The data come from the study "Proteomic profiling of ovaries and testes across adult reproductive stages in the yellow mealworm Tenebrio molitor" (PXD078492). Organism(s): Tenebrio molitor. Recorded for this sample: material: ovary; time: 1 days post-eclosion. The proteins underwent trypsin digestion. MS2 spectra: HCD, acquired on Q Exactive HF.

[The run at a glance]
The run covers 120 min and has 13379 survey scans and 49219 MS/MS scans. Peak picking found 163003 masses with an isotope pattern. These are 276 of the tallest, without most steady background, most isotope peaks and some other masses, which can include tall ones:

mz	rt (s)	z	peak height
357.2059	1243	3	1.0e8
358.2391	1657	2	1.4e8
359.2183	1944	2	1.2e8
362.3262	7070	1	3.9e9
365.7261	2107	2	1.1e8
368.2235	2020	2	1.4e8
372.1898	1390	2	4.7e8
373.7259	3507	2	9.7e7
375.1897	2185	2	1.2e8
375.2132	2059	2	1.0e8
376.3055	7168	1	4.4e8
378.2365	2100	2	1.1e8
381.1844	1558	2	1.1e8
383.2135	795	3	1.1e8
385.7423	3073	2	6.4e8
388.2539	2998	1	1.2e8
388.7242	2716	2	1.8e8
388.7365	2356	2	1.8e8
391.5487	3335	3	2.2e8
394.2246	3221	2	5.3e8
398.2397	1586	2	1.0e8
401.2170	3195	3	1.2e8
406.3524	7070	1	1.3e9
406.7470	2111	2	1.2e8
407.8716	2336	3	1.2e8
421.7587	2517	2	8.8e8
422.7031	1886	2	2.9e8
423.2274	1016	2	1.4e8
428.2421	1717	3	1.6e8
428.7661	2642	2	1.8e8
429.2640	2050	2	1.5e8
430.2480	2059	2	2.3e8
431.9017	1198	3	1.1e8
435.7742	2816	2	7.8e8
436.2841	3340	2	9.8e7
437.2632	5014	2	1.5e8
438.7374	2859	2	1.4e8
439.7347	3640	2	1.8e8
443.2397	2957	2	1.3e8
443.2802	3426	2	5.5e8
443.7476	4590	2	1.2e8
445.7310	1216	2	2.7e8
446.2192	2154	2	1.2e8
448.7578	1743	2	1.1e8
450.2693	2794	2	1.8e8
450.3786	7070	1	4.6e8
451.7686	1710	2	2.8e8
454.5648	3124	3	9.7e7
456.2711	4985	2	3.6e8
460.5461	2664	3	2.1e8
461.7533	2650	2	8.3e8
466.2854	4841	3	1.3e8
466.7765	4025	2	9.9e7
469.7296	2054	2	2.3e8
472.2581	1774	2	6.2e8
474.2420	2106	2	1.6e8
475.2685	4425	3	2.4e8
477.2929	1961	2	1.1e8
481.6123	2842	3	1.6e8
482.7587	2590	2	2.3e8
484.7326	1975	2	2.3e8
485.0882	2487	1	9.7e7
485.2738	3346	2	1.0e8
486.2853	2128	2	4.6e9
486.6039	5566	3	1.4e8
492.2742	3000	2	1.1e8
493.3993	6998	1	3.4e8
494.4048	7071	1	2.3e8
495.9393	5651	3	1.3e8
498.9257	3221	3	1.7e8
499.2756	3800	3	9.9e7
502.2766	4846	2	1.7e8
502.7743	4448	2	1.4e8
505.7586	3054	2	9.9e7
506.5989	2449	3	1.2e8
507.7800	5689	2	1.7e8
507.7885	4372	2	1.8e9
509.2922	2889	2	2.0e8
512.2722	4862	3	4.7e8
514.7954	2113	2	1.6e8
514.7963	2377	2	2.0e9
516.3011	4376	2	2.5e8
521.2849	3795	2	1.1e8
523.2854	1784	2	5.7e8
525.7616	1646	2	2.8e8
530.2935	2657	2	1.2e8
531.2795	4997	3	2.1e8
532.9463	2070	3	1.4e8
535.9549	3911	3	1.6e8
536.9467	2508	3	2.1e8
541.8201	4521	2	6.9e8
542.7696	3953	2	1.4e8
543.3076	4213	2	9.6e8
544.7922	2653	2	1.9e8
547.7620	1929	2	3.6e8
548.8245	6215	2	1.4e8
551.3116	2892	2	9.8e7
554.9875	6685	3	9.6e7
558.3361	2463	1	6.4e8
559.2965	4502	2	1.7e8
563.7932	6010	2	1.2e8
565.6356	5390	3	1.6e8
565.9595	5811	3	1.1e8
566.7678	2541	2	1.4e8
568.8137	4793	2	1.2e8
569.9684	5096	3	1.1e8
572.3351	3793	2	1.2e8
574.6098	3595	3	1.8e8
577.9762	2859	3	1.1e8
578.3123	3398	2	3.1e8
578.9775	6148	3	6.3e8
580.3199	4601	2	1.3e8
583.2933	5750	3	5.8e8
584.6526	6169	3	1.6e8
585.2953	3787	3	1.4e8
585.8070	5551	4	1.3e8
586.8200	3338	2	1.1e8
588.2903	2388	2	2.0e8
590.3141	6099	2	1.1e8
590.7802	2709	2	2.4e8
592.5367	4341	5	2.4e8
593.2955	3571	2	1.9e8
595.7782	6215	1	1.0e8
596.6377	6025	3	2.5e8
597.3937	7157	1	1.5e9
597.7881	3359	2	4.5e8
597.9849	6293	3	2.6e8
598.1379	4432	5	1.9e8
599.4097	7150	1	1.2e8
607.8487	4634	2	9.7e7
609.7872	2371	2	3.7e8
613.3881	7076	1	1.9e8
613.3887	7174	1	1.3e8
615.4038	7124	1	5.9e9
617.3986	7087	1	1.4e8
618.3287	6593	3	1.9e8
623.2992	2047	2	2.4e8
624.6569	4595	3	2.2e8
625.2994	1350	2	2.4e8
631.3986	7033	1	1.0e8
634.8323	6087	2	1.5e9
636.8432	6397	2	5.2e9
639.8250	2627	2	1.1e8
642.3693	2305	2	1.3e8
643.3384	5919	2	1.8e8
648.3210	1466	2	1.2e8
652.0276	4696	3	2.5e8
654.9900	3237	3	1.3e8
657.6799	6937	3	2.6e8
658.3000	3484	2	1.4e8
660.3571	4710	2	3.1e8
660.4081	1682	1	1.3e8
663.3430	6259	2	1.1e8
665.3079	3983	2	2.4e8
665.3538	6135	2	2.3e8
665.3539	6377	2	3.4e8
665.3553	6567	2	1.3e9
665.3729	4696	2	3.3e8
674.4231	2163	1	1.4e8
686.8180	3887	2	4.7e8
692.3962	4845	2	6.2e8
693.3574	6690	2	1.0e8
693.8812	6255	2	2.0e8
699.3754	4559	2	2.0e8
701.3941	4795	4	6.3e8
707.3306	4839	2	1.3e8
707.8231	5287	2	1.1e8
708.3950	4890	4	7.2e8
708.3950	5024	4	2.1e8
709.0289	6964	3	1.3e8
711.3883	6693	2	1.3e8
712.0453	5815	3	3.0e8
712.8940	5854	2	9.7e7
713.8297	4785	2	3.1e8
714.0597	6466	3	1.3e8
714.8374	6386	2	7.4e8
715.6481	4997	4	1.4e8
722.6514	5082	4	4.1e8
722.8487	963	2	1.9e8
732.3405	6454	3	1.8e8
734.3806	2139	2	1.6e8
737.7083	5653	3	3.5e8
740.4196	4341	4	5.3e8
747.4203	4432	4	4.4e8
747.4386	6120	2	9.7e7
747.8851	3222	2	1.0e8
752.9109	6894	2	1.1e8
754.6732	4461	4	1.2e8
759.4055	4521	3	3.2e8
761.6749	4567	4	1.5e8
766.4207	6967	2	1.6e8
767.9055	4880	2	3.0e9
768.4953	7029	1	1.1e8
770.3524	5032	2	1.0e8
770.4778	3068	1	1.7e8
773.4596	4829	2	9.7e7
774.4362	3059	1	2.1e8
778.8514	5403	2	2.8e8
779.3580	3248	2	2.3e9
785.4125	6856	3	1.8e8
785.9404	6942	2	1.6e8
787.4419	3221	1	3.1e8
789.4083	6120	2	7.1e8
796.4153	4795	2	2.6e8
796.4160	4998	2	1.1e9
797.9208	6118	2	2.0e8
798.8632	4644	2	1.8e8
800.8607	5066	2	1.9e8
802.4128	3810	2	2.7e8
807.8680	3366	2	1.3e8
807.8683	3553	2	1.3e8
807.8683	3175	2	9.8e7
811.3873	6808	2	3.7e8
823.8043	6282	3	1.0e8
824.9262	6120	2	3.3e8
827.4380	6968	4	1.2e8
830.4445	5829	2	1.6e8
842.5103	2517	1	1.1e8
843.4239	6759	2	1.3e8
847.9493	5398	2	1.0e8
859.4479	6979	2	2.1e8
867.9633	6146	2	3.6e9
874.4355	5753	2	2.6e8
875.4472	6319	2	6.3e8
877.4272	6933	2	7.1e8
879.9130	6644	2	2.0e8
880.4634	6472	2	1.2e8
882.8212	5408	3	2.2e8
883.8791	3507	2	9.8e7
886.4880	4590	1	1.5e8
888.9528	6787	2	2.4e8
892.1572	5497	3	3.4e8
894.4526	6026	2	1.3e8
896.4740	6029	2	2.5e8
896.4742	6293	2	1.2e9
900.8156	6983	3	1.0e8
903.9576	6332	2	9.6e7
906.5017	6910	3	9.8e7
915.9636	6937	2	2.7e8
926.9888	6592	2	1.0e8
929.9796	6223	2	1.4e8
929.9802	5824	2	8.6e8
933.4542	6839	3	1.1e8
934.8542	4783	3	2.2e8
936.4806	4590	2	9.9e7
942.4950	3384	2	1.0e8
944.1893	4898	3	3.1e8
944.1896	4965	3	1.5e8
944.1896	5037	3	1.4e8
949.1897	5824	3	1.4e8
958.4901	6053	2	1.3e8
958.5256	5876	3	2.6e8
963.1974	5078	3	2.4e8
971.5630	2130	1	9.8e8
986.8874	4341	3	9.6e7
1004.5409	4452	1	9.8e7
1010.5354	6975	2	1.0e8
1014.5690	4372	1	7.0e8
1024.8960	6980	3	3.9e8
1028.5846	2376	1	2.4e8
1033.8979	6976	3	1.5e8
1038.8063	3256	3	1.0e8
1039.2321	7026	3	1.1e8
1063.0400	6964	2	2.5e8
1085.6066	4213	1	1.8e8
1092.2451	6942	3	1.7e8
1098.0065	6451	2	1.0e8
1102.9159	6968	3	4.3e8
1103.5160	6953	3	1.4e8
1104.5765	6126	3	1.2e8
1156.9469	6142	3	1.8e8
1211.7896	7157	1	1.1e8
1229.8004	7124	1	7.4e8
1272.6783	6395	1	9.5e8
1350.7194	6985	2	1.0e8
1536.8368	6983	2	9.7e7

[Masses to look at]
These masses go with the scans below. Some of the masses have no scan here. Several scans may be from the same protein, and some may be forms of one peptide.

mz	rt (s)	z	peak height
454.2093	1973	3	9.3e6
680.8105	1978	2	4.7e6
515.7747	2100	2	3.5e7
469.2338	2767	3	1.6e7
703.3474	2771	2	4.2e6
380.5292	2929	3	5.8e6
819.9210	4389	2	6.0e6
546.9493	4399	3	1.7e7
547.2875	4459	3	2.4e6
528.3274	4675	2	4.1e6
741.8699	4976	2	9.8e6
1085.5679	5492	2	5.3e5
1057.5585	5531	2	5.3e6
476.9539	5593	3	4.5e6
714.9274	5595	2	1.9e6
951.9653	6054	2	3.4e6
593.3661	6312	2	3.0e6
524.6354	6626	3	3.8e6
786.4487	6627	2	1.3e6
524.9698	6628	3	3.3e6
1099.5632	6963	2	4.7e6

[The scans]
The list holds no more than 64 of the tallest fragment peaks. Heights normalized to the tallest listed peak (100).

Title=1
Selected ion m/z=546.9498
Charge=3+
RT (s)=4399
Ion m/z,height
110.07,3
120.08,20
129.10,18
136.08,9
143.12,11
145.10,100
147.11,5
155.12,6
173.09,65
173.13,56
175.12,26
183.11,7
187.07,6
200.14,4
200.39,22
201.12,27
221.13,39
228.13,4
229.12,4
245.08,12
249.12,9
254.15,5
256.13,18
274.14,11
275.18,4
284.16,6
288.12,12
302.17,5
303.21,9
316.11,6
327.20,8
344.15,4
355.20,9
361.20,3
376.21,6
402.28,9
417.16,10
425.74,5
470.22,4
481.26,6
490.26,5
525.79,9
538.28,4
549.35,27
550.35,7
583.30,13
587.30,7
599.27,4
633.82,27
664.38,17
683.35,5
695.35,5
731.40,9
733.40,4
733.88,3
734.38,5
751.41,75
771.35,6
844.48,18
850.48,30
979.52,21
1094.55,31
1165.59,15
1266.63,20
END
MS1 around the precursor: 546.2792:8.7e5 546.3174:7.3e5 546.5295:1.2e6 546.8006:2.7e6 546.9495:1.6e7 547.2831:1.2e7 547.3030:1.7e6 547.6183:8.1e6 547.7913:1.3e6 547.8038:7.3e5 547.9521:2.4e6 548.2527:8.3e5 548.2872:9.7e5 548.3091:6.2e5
Peak assignments:
y1	175.12
y2	303.21
y3	402.28
y4	549.35
y4 2+	275.18
y5	664.38
y6	751.41
y6 2+	376.21
y7	850.48
y7 2+	425.74
y8	979.52
y9	1094.55
y10	1165.59
y10 2+	583.30
y11	1266.63
y11 2+	633.82
y12 2+	683.35
y13 2+	733.88
b2	173.09
b3	274.14
y6-H2O	733.40
y6-NH3	734.38
y8-H2O 2+	481.26
b3-H2O	256.13
b4-H2O	355.20
b8-H2O	771.35
a2	145.10
internal-TV-CO	173.13
internal-TV-H2O	183.11
internal-AD	187.07
internal-TV	201.12
internal-EV	229.12
internal-DE	245.08
internal-TVT-H2O	284.16
internal-TAD	288.12
internal-TVT	302.17
internal-ADE	316.11
internal-DEV	344.15
internal-TADE	417.16
F immonium	120.08
Peptide: TATVTADEVSDFVKR (99%)

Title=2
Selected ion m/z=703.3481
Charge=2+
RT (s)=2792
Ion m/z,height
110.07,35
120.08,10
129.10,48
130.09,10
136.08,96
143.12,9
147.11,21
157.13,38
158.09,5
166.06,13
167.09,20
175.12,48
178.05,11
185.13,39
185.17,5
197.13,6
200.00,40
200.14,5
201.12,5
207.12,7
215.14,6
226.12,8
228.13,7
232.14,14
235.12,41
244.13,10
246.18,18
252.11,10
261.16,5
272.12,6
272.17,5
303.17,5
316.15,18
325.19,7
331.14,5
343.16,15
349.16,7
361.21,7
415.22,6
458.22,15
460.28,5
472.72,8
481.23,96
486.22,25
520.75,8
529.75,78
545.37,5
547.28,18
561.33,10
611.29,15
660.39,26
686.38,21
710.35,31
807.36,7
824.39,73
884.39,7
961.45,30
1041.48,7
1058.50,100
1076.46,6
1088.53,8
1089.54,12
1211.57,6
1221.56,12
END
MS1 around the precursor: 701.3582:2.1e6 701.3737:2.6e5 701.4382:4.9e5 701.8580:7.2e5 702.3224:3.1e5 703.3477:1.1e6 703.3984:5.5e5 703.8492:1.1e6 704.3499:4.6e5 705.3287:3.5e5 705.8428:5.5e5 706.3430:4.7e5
Peak assignments:
y1	175.12
y5	547.28
y6	710.35
y7	824.39
y8	961.45
y8 2+	481.23
y9	1058.50
y9 2+	529.75
y10	1221.56
y10 2+	611.29
b2	185.13
y1-NH3	158.09
y7-NH3	807.36
y8-NH3 2+	472.72
y9-NH3	1041.48
y9-H2O 2+	520.75
a2	157.13
internal-SL	201.12
internal-PH-CO	207.12
internal-PH	235.12
internal-HN	252.11
internal-SLD	316.15
internal-PHN	349.16
H immonium	110.07
Y immonium	136.08
Peptide: AIYPHNYGSLDR (99%)

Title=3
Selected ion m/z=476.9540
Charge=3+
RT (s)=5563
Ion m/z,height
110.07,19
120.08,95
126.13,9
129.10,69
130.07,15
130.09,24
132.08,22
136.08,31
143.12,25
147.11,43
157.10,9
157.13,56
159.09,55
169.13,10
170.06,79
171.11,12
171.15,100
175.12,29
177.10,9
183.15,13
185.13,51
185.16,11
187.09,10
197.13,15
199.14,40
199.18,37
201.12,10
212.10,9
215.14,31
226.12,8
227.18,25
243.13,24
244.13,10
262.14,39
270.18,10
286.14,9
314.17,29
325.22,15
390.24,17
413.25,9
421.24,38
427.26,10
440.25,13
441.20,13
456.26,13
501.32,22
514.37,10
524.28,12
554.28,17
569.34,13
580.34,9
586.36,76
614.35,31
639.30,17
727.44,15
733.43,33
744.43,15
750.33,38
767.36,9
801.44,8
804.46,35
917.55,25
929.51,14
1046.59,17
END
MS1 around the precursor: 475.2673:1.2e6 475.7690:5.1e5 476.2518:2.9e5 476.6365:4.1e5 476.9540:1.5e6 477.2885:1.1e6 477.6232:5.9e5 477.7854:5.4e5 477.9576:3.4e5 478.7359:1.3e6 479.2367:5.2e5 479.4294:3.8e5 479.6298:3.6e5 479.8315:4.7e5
Peak assignments:
y1	147.11
y2	262.14
y3	390.24
y5	586.36
y6	733.43
y7	804.46
y8	917.55
y9	1046.59
y10 2+	580.34
b2	199.14
b3	270.18
y1-H2O	129.10
y1-NH3	130.09
y2-H2O	244.13
a2	171.15
internal-ALE	314.17
internal-PVK	325.22
internal-ALEL	427.26
internal-PVKD	440.25
F immonium	120.08
Peptide: VVALELAFPVKDK (99%)

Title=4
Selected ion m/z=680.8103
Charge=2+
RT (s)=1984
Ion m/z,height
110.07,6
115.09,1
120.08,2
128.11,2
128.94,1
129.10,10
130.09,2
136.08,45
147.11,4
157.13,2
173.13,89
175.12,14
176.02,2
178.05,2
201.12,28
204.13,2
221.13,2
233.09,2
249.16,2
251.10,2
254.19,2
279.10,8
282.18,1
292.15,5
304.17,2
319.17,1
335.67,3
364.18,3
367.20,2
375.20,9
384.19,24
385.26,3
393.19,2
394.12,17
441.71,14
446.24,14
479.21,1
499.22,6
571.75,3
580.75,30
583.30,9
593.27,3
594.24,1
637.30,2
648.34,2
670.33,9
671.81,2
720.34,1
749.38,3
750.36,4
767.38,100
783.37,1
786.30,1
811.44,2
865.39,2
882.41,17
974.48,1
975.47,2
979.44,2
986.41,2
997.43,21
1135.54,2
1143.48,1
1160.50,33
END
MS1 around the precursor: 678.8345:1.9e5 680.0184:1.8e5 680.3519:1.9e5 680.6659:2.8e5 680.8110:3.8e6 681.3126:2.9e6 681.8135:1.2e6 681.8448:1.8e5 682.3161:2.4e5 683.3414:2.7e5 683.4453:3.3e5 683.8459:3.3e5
Peak assignments:
y1	175.12
y3	375.20
y4	446.24
y5	583.30
y6	670.33
y6 2+	335.67
y7	767.38
y7 2+	384.19
y8	882.41
y8 2+	441.71
y9	997.43
y9 2+	499.22
y10	1160.50
y10 2+	580.75
y11 2+	637.30
b2	201.12
b3	364.18
b4	479.21
b5	594.24
y7-H2O	749.38
y7-NH3	750.36
y8-NH3	865.39
y10-H2O 2+	571.75
a2	173.13
p-H2O 2+	671.81
internal-YD-CO	251.10
internal-YD	279.10
internal-PSHA	393.19
internal-YDD	394.12
internal-PSHAAE	593.27
H immonium	110.07
Y immonium	136.08
Peptide: SIYDDPSHAAER (99%)

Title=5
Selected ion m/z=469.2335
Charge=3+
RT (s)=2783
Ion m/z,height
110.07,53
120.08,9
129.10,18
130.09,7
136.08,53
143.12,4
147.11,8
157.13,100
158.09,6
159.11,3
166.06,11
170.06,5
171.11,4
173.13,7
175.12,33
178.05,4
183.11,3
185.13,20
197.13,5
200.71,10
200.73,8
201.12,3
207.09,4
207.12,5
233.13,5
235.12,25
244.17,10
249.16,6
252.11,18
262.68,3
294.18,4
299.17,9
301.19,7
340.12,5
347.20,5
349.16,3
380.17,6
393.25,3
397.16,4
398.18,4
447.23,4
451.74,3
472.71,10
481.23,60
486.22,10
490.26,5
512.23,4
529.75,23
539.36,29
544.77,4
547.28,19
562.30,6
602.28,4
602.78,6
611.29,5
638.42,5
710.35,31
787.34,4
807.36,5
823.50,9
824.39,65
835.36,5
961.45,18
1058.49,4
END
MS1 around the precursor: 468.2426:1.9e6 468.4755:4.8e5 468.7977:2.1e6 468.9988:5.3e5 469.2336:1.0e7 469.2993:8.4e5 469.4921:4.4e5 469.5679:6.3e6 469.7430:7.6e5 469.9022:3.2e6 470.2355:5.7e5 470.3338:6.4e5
The same neutral mass as scan 2, at another charge and at about the same time. The peaks in common include that scan's y1, y5, y6, y7, y8, y8 2+, y9 2+ and y10 2+.
Peak assignments:
y1	175.12
y4	490.26
y5	547.28
y6	710.35
y7	824.39
y8	961.45
y8 2+	481.23
y9 2+	529.75
y10 2+	611.29
b2	185.13
y1-NH3	158.09
y7-NH3	807.36
y8-NH3 2+	472.71
y10-H2O 2+	602.28
y10-NH3 2+	602.78
a2	157.13
internal-SL-CO	173.13
internal-SL-H2O	183.11
internal-SL	201.12
internal-PH-CO	207.12
internal-PH	235.12
internal-HN	252.11
internal-PHN	349.16
internal-YPHN	512.23
H immonium	110.07
Y immonium	136.08
Peptide: AIYPHNYGSLDR (99%)

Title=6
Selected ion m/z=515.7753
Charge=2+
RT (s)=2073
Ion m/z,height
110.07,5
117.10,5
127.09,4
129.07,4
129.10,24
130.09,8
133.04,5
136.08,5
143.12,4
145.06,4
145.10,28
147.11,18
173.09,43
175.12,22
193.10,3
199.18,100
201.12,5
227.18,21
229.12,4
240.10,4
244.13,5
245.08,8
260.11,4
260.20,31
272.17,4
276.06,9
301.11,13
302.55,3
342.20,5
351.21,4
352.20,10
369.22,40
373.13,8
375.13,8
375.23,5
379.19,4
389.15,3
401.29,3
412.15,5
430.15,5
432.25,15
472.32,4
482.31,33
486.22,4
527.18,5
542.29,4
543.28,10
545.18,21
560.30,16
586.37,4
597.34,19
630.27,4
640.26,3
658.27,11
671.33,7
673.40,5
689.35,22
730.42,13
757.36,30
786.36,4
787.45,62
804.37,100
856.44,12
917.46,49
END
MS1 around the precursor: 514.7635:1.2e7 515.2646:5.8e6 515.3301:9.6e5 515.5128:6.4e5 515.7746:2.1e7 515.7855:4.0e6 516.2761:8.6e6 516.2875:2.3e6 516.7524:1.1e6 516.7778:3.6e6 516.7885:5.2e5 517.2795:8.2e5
Peak assignments:
y1	147.11
y2	260.20
y3	375.23
y4	432.25
y5	560.30
y6	689.35
y7	804.37
y8	917.46
b2	227.18
b3	342.20
y1-H2O	129.10
y1-NH3	130.09
y5-H2O	542.29
y5-NH3	543.28
y6-H2O	671.33
y7-H2O	786.36
a2	199.18
internal-LD-CO	201.12
internal-LD	229.12
internal-DE	245.08
internal-QGD	301.11
internal-DEQ	373.13
internal-DEQG	430.15
internal-LDEQ	486.22
Peptide: ILDEQGDIK (99%)

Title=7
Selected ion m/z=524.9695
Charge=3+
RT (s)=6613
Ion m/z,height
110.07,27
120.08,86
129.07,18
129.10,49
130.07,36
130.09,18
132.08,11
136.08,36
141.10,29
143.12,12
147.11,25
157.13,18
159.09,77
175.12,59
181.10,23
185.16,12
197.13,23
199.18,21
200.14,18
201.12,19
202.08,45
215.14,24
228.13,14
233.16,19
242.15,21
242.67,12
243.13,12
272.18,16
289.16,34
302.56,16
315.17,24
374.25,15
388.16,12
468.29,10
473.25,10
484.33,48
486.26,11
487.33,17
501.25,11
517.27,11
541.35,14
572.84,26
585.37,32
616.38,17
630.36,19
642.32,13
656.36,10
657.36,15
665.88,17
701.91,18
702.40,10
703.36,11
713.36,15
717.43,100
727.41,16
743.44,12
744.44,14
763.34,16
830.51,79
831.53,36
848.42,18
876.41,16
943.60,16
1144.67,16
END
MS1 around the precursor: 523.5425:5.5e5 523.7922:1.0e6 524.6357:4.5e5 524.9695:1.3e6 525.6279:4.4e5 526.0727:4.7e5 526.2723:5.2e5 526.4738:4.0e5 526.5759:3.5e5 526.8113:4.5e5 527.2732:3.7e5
Peak assignments:
y1	175.12
y3	374.25
y4	487.33
y5	616.38
y6	717.43
y7	830.51
y8	943.60
y10	1144.67
y10 2+	572.84
y11 2+	665.88
b2	129.07
b3	242.15
internal-SNI	315.17
internal-WSN	388.16
internal-LWSN	501.25
W immonium	159.09
Peptide: GALWSNIITEIAKR with an M+1 precursor (99%)

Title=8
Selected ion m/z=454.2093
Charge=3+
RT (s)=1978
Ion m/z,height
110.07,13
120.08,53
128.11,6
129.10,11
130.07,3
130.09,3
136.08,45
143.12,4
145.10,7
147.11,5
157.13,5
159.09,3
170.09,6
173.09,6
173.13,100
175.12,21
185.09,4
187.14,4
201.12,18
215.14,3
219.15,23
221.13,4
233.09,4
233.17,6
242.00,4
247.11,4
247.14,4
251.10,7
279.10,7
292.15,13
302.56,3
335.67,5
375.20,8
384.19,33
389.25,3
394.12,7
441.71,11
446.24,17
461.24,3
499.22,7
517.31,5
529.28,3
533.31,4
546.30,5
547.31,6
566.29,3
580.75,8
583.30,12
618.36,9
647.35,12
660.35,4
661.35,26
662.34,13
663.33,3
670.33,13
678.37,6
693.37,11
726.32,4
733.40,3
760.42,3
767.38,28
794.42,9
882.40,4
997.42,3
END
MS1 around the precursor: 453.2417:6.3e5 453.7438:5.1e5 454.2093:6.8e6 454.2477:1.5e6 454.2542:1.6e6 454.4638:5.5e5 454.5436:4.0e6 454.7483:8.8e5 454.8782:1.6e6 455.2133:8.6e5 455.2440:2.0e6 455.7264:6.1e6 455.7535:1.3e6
Same neutral mass as scan 4, at another charge and at about the same time. Recurring here: scan 4's y6 2+, y7, y7 2+, y8, y8 2+, y9, y9 2+ and y10 2+.
Peak assignments:
y1	175.12
y3	375.20
y4	446.24
y5	583.30
y5 2+	292.15
y6	670.33
y6 2+	335.67
y7	767.38
y7 2+	384.19
y8	882.40
y8 2+	441.71
y9	997.42
y9 2+	499.22
y10 2+	580.75
b2	201.12
a2	173.13
internal-PS	185.09
internal-YD-CO	251.10
internal-YD	279.10
internal-YDD	394.12
H immonium	110.07
Y immonium	136.08
Peptide: SIYDDPSHAAER (99%)

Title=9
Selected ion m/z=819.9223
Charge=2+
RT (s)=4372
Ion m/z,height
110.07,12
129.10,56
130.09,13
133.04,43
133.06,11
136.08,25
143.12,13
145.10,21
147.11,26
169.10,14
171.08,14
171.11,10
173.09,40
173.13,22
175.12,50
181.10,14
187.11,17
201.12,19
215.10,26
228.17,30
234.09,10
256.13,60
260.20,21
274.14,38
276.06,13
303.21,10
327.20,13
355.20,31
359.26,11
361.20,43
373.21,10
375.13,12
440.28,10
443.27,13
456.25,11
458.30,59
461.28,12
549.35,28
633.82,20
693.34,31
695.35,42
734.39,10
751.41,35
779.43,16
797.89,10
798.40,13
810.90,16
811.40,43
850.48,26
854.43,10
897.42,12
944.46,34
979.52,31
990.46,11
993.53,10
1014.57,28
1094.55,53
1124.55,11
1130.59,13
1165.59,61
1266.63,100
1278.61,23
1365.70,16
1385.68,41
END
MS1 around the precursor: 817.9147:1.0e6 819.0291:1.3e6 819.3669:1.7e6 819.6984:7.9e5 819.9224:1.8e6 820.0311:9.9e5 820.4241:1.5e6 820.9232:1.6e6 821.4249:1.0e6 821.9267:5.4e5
The same neutral mass as scan 1, in a different charge state and at about the same time. Recurring here: scan 1's y4, y6, y7, y8, y9, y10, y11 and y11 2+.
Peak assignments:
y1	175.12
y2	303.21
y4	549.35
y6	751.41
y7	850.48
y8	979.52
y9	1094.55
y10	1165.59
y11	1266.63
y11 2+	633.82
y12	1365.70
b2	173.09
b3	274.14
b4	373.21
y6-NH3	734.39
b3-H2O	256.13
b4-H2O	355.20
b5-H2O	456.25
a2	145.10
internal-VS-H2O	169.10
internal-TV-CO	173.13
internal-VS	187.11
internal-TV	201.12
internal-VK	228.17
Peptide: TATVTADEVSDFVKR (99%)
Further peaks fit a co-eluting peptide: VDC(cam)TADSSLC(cam)SEHDVTGYPTLK, 3+, precursor 819.03. Ions: y1 147.11, b2 215.10, y2 260.20, b3 375.13, y4 458.30, y7 779.43, y9 993.53

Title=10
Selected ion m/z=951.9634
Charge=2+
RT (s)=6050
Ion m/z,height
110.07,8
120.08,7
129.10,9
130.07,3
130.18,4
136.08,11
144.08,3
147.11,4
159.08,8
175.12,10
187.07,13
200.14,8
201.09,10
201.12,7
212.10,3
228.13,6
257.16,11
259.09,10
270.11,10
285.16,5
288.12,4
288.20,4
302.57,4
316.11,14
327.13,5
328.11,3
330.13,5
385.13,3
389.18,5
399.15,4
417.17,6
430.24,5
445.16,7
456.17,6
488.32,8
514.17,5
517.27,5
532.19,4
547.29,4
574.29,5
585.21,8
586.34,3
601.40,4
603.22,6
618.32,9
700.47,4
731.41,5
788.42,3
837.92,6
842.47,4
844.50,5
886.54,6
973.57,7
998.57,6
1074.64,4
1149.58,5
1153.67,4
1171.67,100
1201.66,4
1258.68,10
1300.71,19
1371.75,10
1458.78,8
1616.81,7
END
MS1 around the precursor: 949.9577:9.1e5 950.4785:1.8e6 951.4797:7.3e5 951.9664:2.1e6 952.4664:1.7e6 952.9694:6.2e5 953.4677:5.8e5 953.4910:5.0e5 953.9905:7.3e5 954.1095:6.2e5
Peak assignments:
y1	175.12
y2	288.20
y4	488.32
y5	601.40
y6	700.47
y8	886.54
y9	973.57
y11	1171.67
y11 2+	586.34
y12	1300.71
y13	1371.75
y14	1458.78
b2	187.07
b3	316.11
b4	445.16
b5	532.19
b6	603.22
y11-H2O	1153.67
b5-H2O	514.17
b6-H2O	585.21
a2	159.08
a3	288.12
internal-AE	201.09
internal-IS	201.12
internal-EE	259.09
internal-AEE	330.13
Peptide: DAEESAEPTSGEVISILR (90%)

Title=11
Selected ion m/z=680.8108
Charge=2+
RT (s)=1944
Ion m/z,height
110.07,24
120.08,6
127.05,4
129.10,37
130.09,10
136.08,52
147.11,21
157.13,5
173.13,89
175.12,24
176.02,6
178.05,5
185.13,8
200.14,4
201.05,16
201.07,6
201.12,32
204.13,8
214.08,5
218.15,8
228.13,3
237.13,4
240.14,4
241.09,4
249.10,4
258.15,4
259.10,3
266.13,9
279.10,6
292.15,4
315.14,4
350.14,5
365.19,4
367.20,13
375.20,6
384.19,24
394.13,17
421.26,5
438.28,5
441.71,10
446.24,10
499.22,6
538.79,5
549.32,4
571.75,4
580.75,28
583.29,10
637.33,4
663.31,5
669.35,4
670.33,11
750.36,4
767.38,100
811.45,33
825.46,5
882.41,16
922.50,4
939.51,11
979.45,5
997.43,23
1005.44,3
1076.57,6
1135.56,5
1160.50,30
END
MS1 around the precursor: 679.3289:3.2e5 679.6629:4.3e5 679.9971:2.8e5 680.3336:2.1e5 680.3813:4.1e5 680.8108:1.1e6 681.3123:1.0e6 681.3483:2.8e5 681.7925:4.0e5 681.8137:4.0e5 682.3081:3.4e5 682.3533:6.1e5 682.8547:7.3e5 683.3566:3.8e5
Same neutral mass as scan 8, at another charge. Shared peaks include scan 8's y6, y7, y7 2+, y8, y8 2+, y9, y9 2+ and y10 2+.
Peak assignments:
y1	175.12
y3	375.20
y4	446.24
y5	583.29
y6	670.33
y7	767.38
y7 2+	384.19
y8	882.41
y8 2+	441.71
y9	997.43
y9 2+	499.22
y10	1160.50
y10 2+	580.75
b2	201.12
y10-H2O 2+	571.75
a2	173.13
internal-YD	279.10
internal-YDD	394.13
H immonium	110.07
Y immonium	136.08
Peptide: SIYDDPSHAAER (99%)

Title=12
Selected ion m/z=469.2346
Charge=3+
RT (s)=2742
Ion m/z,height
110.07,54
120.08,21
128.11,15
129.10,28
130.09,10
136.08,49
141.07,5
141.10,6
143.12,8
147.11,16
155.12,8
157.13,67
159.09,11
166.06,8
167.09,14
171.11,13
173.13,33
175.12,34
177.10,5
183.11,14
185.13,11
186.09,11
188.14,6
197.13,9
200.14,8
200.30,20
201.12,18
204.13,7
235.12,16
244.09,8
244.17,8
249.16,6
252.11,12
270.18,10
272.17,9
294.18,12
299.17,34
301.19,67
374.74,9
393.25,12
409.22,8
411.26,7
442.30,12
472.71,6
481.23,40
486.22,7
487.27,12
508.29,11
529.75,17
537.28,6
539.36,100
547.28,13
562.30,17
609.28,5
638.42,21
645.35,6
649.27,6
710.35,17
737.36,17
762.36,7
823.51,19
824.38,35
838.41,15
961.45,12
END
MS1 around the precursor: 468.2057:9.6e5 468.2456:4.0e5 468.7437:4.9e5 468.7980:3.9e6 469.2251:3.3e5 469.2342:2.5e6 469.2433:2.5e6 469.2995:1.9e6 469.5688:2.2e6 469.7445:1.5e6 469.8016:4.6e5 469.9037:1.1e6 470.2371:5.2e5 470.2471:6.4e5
Same neutral mass as scan 2, at another charge. Recurring here: that scan's b2, y1, y5, y6, y8, y8 2+ and y9 2+.
Peak assignments:
y1	175.12
y5	547.28
y6	710.35
y8	961.45
y8 2+	481.23
y9 2+	529.75
b2	185.13
y8-NH3 2+	472.71
a2	157.13
H immonium	110.07
Y immonium	136.08
Peptide: AIYPHNYGSLDR (99%)
Further peaks fit a co-eluting peptide: LGQVPPVVK, 2+, precursor 468.80. Ions: y1 147.11, b2 171.11, b3 299.17, y4 442.30, y5 539.36, y6 638.42, y8 823.51

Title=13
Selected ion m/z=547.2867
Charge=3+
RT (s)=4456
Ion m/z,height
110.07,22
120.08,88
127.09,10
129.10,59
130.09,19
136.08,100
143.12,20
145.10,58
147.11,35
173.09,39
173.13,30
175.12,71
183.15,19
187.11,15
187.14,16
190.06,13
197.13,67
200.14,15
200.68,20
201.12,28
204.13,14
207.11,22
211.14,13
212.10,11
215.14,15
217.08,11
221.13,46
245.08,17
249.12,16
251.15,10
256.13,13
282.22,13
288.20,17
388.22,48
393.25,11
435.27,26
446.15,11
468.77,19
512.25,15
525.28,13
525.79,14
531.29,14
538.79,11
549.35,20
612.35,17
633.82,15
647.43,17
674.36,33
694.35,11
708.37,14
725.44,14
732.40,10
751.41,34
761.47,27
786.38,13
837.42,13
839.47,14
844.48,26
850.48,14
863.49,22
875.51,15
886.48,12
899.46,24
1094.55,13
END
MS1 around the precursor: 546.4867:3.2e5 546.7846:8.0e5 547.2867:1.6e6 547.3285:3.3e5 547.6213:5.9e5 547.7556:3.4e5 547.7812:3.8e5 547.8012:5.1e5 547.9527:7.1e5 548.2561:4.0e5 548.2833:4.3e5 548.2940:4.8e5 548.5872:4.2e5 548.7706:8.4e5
Peak assignments:
y1	175.12
y4	549.35
y6	751.41
y7	850.48
y9	1094.55
y11 2+	633.82
b2	173.09
b3-H2O	256.13
a2	145.10
F immonium	120.08
Peptide: TATVTADEVSDFVKR with an M+1 precursor (90%)

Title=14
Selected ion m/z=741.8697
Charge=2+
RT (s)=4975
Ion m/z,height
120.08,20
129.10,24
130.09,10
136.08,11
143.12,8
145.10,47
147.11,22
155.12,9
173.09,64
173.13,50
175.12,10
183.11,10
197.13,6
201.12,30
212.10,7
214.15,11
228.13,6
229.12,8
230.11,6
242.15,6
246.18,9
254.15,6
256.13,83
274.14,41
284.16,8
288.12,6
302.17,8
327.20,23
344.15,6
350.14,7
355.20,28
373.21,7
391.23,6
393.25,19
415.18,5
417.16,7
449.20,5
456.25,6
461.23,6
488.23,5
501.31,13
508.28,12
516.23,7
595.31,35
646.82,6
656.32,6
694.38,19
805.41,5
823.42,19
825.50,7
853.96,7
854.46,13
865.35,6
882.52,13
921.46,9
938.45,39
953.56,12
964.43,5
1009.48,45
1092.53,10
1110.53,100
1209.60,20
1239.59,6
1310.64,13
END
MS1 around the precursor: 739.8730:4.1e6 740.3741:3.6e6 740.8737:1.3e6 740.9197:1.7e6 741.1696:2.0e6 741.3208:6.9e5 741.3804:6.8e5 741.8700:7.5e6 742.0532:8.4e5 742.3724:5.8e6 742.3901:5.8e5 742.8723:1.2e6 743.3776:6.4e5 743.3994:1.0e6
Against scan 1, the neutral mass is about 156.10 Da lighter. Shared peaks include that scan's b2 and b3. Shifted by that mass: that scan's y2 to 147.11 (y1 here), y3 to 246.18 (y2 here), y4 to 393.25 (y3 here), y5 to 508.28 (y4 here), y6 to 595.31 (y5 here).
Peak assignments:
y1	147.11
y2	246.18
y3	393.25
y4	508.28
y5	595.31
y6	694.38
y7	823.42
y8	938.45
y9	1009.48
y10	1110.53
y11	1209.60
y12	1310.64
b2	173.09
b3	274.14
b4	373.21
y1-H2O	129.10
y1-NH3	130.09
y7-H2O	805.41
y10-H2O	1092.53
y12-H2O 2+	646.82
b3-H2O	256.13
b4-H2O	355.20
b5-H2O	456.25
a2	145.10
internal-TV-CO	173.13
internal-TV-H2O	183.11
internal-TV	201.12
internal-EV	229.12
internal-TVT-H2O	284.16
internal-TAD	288.12
internal-TVT	302.17
internal-DEV	344.15
internal-SDF	350.14
internal-ADEV	415.18
internal-TADE	417.16
internal-VSDF	449.20
F immonium	120.08
Peptide: TATVTADEVSDFVK (99%)

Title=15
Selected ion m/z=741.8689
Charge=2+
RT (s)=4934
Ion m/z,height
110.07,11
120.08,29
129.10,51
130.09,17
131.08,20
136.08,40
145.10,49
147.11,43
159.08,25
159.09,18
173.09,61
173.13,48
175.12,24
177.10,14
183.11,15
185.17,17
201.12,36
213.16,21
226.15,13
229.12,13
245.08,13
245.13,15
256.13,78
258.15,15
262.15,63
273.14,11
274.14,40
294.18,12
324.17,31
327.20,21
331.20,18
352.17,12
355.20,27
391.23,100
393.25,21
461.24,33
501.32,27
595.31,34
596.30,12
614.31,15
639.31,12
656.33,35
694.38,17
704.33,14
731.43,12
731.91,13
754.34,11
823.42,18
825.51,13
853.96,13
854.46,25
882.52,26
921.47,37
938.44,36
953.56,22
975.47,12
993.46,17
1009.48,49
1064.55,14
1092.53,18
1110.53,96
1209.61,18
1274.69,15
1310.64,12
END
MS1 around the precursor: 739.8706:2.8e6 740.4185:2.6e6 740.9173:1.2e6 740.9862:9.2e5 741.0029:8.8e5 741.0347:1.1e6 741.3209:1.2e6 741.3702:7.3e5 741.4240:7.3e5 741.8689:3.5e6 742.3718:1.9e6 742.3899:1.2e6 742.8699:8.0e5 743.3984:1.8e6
The same precursor as scan 14. Shared peaks include scan 14's y5, y6, y7, y8, y9, y10, y11 and y12.
Peak assignments:
y1	147.11
y3	393.25
y5	595.31
y6	694.38
y7	823.42
y8	938.44
y9	1009.48
y10	1110.53
y11	1209.61
y12	1310.64
b2	173.09
b3	274.14
b10	975.47
y1-H2O	129.10
y1-NH3	130.09
y11-H2O 2+	596.30
b3-H2O	256.13
b4-H2O	355.20
a2	145.10
F immonium	120.08
Peptide: TATVTADEVSDFVK (99%)

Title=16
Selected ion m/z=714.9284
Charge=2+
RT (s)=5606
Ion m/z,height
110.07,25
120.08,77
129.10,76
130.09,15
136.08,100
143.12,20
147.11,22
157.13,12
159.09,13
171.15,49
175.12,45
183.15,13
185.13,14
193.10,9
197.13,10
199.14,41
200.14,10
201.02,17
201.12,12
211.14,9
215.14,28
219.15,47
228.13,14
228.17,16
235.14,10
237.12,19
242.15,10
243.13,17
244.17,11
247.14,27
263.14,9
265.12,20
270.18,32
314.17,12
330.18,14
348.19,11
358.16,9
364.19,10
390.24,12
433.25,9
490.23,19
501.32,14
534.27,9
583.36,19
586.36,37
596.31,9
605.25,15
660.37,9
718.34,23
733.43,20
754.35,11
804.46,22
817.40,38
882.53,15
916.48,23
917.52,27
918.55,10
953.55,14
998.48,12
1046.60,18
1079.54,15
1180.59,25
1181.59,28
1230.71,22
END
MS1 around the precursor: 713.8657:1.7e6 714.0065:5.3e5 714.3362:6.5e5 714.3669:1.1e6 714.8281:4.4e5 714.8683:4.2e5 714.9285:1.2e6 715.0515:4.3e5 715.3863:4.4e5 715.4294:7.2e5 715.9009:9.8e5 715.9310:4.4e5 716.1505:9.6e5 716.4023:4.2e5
Same neutral mass as scan 3, in a different charge state. Shared peaks include scan 3's b2, b3, y1, y3, y5, y6, y7 and y9.
Peak assignments:
y1	147.11
y3	390.24
y5	586.36
y6	733.43
y7	804.46
y9	1046.60
y11	1230.71
b2	199.14
b3	270.18
y1-H2O	129.10
y1-NH3	130.09
a2	171.15
internal-ALE	314.17
F immonium	120.08
Peptide: VVALELAFPVKDK (99%)
Further peaks fit a co-eluting peptide: FVTYVVLDEADR, 2+, precursor 713.87. Ions: y1 175.12, b2 247.14, b3 348.19, y4 490.23, y5 605.25, y6 718.34, y7 817.40, y8 916.48, y9 1079.54, y10 1180.59

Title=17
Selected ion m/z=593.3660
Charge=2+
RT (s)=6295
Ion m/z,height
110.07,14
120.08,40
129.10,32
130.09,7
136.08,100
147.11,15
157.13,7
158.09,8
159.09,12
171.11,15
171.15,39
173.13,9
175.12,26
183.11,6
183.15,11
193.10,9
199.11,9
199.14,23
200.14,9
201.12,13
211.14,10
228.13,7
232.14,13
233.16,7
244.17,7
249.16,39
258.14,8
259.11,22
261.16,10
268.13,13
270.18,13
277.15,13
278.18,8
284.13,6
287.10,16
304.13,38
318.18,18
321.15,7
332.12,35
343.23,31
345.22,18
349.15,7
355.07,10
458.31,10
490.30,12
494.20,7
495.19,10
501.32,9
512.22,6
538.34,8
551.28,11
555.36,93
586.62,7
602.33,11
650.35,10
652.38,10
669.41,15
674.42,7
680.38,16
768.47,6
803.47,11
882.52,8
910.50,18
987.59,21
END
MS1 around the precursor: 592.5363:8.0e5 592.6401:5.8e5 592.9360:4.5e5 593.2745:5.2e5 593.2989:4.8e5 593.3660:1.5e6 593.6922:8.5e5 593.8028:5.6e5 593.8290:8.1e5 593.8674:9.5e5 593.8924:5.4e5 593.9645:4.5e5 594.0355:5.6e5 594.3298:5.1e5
Compared with scan 3, the neutral mass is about 243.12 Da lighter. Recurring here: scan 3's b2, b3 and y1. Moved by the same mass: scan 3's y5 to 343.23 (y3 here), y6 to 490.30 (y4 here), y8 to 674.42 (y6 here), y9 to 803.47 (y7 here).
Peak assignments:
y1	147.11
y3	343.23
y4	490.30
y6	674.42
y7	803.47
y9	987.59
b2	199.14
b3	270.18
y1-H2O	129.10
y1-NH3	130.09
a2	171.15
F immonium	120.08
Peptide: VVALELAFPVK (99%)

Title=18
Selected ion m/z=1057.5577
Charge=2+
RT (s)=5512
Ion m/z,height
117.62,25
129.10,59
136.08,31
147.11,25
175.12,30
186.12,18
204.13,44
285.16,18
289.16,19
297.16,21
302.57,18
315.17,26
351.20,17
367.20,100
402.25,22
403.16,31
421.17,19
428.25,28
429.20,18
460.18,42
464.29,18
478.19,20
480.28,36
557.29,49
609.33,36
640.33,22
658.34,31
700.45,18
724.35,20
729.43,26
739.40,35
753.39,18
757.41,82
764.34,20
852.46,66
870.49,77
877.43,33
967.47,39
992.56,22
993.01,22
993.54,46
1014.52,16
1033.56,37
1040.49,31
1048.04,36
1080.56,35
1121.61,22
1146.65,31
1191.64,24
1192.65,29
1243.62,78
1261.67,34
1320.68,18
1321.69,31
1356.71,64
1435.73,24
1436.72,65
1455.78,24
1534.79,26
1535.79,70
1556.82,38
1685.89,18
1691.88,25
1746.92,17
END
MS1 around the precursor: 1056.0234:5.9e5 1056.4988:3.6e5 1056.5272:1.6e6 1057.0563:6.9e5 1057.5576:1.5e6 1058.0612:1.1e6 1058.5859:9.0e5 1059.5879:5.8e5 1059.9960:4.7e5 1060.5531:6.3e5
Peak assignments:
y1	147.11
y2	204.13
y3	367.20
y4	480.28
y5	609.33
y6	724.35
y7	852.46
y8	967.47
y9	1080.56
y10	1243.62
y11	1356.71
y12	1455.78
y13	1556.82
y17 2+	993.01
b2	186.12
b3	315.17
b4	428.25
b5	557.29
b6	658.34
b7	757.41
b8	870.49
b9	1033.56
b10	1146.65
b11	1261.67
b15	1746.92
y1-H2O	129.10
b3-H2O	297.16
b6-H2O	640.33
b7-H2O	739.40
internal-GELE	429.20
Y immonium	136.08
Peptide: KGELETVIYLDKDELYGK with an M+1 precursor (99%)

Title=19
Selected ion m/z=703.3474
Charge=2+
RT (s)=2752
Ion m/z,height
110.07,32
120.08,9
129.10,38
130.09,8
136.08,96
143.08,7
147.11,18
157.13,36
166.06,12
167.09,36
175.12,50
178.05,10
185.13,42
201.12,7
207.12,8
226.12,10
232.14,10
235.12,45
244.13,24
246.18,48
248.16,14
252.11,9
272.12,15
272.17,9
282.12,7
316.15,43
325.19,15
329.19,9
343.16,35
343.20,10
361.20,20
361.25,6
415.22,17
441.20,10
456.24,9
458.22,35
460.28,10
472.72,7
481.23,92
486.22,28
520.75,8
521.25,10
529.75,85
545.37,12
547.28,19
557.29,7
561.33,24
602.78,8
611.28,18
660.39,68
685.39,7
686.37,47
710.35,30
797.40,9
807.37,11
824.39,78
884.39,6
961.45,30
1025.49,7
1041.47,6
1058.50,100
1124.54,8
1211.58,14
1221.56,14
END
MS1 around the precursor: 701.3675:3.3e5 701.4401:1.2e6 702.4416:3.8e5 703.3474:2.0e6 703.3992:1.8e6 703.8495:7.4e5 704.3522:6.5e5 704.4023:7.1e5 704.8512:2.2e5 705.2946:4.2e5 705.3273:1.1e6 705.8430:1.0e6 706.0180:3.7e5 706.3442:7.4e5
Same precursor as scan 2. Shared peaks include that scan's y6, y7, y8, y8 2+, y9, y9 2+, y10 and y10 2+.
Peak assignments:
y1	175.12
y5	547.28
y6	710.35
y7	824.39
y8	961.45
y8 2+	481.23
y9	1058.50
y9 2+	529.75
y10	1221.56
y10 2+	611.28
b2	185.13
y7-NH3	807.37
y8-NH3 2+	472.72
y9-NH3	1041.47
y9-H2O 2+	520.75
y10-NH3 2+	602.78
a2	157.13
internal-SL	201.12
internal-PH-CO	207.12
internal-PH	235.12
internal-HN	252.11
internal-SLD	316.15
H immonium	110.07
Y immonium	136.08
Peptide: AIYPHNYGSLDR (99%)

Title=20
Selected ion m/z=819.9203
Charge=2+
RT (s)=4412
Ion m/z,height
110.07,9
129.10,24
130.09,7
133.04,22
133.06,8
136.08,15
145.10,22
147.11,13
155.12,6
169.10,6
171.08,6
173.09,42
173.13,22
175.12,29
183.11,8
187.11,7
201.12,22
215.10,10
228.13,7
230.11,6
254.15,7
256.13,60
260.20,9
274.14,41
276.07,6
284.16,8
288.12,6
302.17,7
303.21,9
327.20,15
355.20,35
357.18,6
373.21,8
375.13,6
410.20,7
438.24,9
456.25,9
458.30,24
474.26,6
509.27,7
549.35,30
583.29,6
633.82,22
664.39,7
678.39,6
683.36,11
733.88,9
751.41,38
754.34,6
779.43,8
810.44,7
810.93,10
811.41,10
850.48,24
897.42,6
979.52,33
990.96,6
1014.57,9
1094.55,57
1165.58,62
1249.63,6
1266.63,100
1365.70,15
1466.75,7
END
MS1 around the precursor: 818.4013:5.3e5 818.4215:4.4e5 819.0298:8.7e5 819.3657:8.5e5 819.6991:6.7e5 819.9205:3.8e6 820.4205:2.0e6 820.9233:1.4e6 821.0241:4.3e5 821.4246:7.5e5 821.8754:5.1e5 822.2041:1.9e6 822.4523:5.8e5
Same neutral mass as scan 1, in a different charge state and at about the same time. Recurring here: that scan's y8, y9, y10, y10 2+, y11, y11 2+, y12 2+ and y13 2+.
Peak assignments:
y1	175.12
y2	303.21
y4	549.35
y6	751.41
y7	850.48
y8	979.52
y9	1094.55
y10	1165.58
y10 2+	583.29
y11	1266.63
y11 2+	633.82
y12	1365.70
y12 2+	683.36
y13	1466.75
y13 2+	733.88
b2	173.09
b3	274.14
b4	373.21
b5	474.26
b3-H2O	256.13
b4-H2O	355.20
b5-H2O	456.25
a2	145.10
p-NH3 2+	811.41
internal-VS-H2O	169.10
internal-TV-CO	173.13
internal-TV-H2O	183.11
internal-VS	187.11
internal-TV	201.12
internal-TVT-H2O	284.16
internal-TAD	288.12
internal-TVT	302.17
Peptide: TATVTADEVSDFVKR (99%)

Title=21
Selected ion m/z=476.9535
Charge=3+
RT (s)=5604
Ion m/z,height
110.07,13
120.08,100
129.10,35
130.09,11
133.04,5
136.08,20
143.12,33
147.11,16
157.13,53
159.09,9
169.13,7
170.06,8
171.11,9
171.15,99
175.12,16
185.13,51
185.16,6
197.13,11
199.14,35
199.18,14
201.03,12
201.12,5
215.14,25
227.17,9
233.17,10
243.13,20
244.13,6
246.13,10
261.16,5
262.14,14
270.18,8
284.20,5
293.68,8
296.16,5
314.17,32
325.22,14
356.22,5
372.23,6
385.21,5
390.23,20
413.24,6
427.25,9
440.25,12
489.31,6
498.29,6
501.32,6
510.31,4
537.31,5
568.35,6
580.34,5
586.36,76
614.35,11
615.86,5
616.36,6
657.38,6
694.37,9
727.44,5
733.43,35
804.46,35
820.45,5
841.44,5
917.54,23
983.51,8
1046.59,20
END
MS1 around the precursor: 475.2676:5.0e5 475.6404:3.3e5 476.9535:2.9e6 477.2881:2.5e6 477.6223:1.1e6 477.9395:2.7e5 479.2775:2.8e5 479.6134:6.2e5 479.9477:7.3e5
Same precursor as scan 3. Shared peaks include scan 3's y2, y3, y5, y6, y7, y8, y9 and y10 2+.
Peak assignments:
y1	147.11
y2	262.14
y3	390.23
y4	489.31
y5	586.36
y5 2+	293.68
y6	733.43
y7	804.46
y8	917.54
y9	1046.59
y10 2+	580.34
y11 2+	615.86
b2	199.14
b3	270.18
y1-H2O	129.10
y1-NH3	130.09
y2-H2O	244.13
y3-H2O	372.23
y5-H2O	568.35
a2	171.15
internal-VA-CO	143.12
internal-AL-CO	157.13
internal-PV-CO	169.13
internal-VA	171.11
internal-AL	185.13
internal-PV	197.13
internal-LE-CO	215.14
internal-LE	243.13
internal-VAL	284.20
internal-ALE-H2O	296.16
internal-ALE	314.17
internal-PVK	325.22
internal-LEL	356.22
internal-PVKD	440.25
F immonium	120.08
y11 2+ iso1	616.36
Peptide: VVALELAFPVKDK (99%)

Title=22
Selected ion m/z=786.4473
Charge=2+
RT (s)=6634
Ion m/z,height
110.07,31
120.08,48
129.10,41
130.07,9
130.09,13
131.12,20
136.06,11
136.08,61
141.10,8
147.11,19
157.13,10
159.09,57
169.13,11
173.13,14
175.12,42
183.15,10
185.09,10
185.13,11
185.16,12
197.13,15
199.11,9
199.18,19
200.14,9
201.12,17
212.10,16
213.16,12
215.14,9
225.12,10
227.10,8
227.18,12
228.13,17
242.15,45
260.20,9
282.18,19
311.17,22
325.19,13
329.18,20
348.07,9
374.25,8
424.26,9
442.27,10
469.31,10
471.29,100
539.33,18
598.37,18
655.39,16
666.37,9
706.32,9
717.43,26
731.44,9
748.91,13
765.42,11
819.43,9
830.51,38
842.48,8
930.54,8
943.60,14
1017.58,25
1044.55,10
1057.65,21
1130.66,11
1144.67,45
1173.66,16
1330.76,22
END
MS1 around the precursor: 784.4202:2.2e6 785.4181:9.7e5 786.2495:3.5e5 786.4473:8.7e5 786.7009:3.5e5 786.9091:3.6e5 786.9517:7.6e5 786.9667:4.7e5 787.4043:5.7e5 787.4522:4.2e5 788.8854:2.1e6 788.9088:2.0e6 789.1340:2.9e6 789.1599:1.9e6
Peak assignments:
y1	175.12
y3	374.25
y6	717.43
y7	830.51
y8	943.60
y9	1057.65
y10	1144.67
y11	1330.76
b3	242.15
y5-H2O	598.37
W immonium	159.09
Peptide: GALWSNIITEIAKR (99%)
Further peaks fit a co-eluting peptide: LQSLLSAQFIPNIK, 2+, precursor 786.47. Ions: y1 147.11, y2 260.20, b3 329.18, y4 471.29, y8 930.54, y9 1017.58, y10 1130.66

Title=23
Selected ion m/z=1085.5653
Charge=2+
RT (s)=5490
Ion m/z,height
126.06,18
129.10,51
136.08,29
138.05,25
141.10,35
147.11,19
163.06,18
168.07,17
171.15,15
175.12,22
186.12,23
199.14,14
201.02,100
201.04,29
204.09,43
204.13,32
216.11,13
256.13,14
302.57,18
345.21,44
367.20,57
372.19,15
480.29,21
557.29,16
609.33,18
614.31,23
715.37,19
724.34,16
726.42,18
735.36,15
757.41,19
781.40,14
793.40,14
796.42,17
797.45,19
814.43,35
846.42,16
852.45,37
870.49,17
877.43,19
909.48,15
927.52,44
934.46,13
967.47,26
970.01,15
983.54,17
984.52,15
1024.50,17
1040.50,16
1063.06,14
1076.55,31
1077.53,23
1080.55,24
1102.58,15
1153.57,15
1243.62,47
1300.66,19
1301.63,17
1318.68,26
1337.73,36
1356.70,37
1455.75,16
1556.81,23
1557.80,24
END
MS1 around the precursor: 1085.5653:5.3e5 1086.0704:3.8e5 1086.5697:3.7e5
Peak assignments:
y1	147.11
y2	204.13
y3	367.20
y4	480.29
y5	609.33
y6	724.34
y7	852.45
y8	967.47
y9	1080.55
y10	1243.62
y11	1356.70
y12	1455.75
y13	1556.81
b2	186.12
b3	372.19
b5	614.31
b6	715.37
b7	814.43
b8	927.52
b11	1318.68
b13 2+	781.40
y1-H2O	129.10
b7-H2O	796.42
b11-H2O	1300.66
p-H2O 2+	1076.55
Y immonium	136.08
y13 iso1	1557.80
Peptide: KGE(cam)LETVIYLDKDELYGK (40%); (cam)-KGELETVIYLDKDELYGK (25%); K(cam)GELETVIYLDKDELYGK (5%); other (30%)
The site of the modification is ambiguous.

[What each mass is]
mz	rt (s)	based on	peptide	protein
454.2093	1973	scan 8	SIYDDPSHAAER	Uncharacterized protein (A0A8J6H641)
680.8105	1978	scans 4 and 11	SIYDDPSHAAER	Uncharacterized protein (A0A8J6H641)
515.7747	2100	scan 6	ILDEQGDIK	GMP synthase (glutamine-hydrolyzing) (A0A8J6HC16)
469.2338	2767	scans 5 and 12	AIYPHNYGSLDR	Uncharacterized protein (A0A8J6H641)
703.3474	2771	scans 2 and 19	AIYPHNYGSLDR	Uncharacterized protein (A0A8J6H641)
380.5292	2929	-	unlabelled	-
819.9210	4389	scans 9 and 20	TATVTADEVSDFVKR	a variant or close relative of GMP synthase (glutamine-hydrolyzing) (A0A8J6HC16)
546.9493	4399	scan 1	TATVTADEVSDFVKR	a variant or close relative of GMP synthase (glutamine-hydrolyzing) (A0A8J6HC16)
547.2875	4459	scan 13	TATVTADEVSDFVKR with an M+1 precursor	a variant or close relative of GMP synthase (glutamine-hydrolyzing) (A0A8J6HC16)
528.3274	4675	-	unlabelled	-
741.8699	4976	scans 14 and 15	TATVTADEVSDFVK	a variant or close relative of GMP synthase (glutamine-hydrolyzing) (A0A8J6HC16)
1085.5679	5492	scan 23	KGE(cam)LETVIYLDKDELYGK (only a guess)	GMP synthase (glutamine-hydrolyzing) (A0A8J6HC16), if the peptide is right
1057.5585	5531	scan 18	KGELETVIYLDKDELYGK with an M+1 precursor	GMP synthase (glutamine-hydrolyzing) (A0A8J6HC16)
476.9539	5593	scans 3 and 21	VVALELAFPVKDK	GMP synthase (glutamine-hydrolyzing) (A0A8J6HC16)
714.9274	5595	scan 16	VVALELAFPVKDK	GMP synthase (glutamine-hydrolyzing) (A0A8J6HC16)
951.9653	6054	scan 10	DAEESAEPTSGEVISILR	GMP synthase (glutamine-hydrolyzing) (A0A8J6HC16)
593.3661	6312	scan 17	VVALELAFPVK	GMP synthase (glutamine-hydrolyzing) (A0A8J6HC16)
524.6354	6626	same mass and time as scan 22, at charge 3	GALWSNIITEIAKR	a variant or close relative of GMP synthase (glutamine-hydrolyzing) (A0A8J6HC16)
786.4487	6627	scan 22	GALWSNIITEIAKR	a variant or close relative of GMP synthase (glutamine-hydrolyzing) (A0A8J6HC16)
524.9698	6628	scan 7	GALWSNIITEIAKR with an M+1 precursor	a variant or close relative of GMP synthase (glutamine-hydrolyzing) (A0A8J6HC16)
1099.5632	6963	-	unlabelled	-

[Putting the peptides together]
- Scans 1, 3, 6, 7, 9, 10, 13, 14, 15, 16, 17, 18, 20, 21 and 22: 8 peptides of GMP synthase (glutamine-hydrolyzing) (GEV33_011216, A0A8J6HC16) or of its close relatives. Scan 23 may belong here too.
- Scans 2, 4, 5, 8, 11, 12 and 19: 2 peptides of Uncharacterized protein (GEV33_013991, A0A8J6H641). These scans cover residues 330-341 and 363-374 of its 382 residues.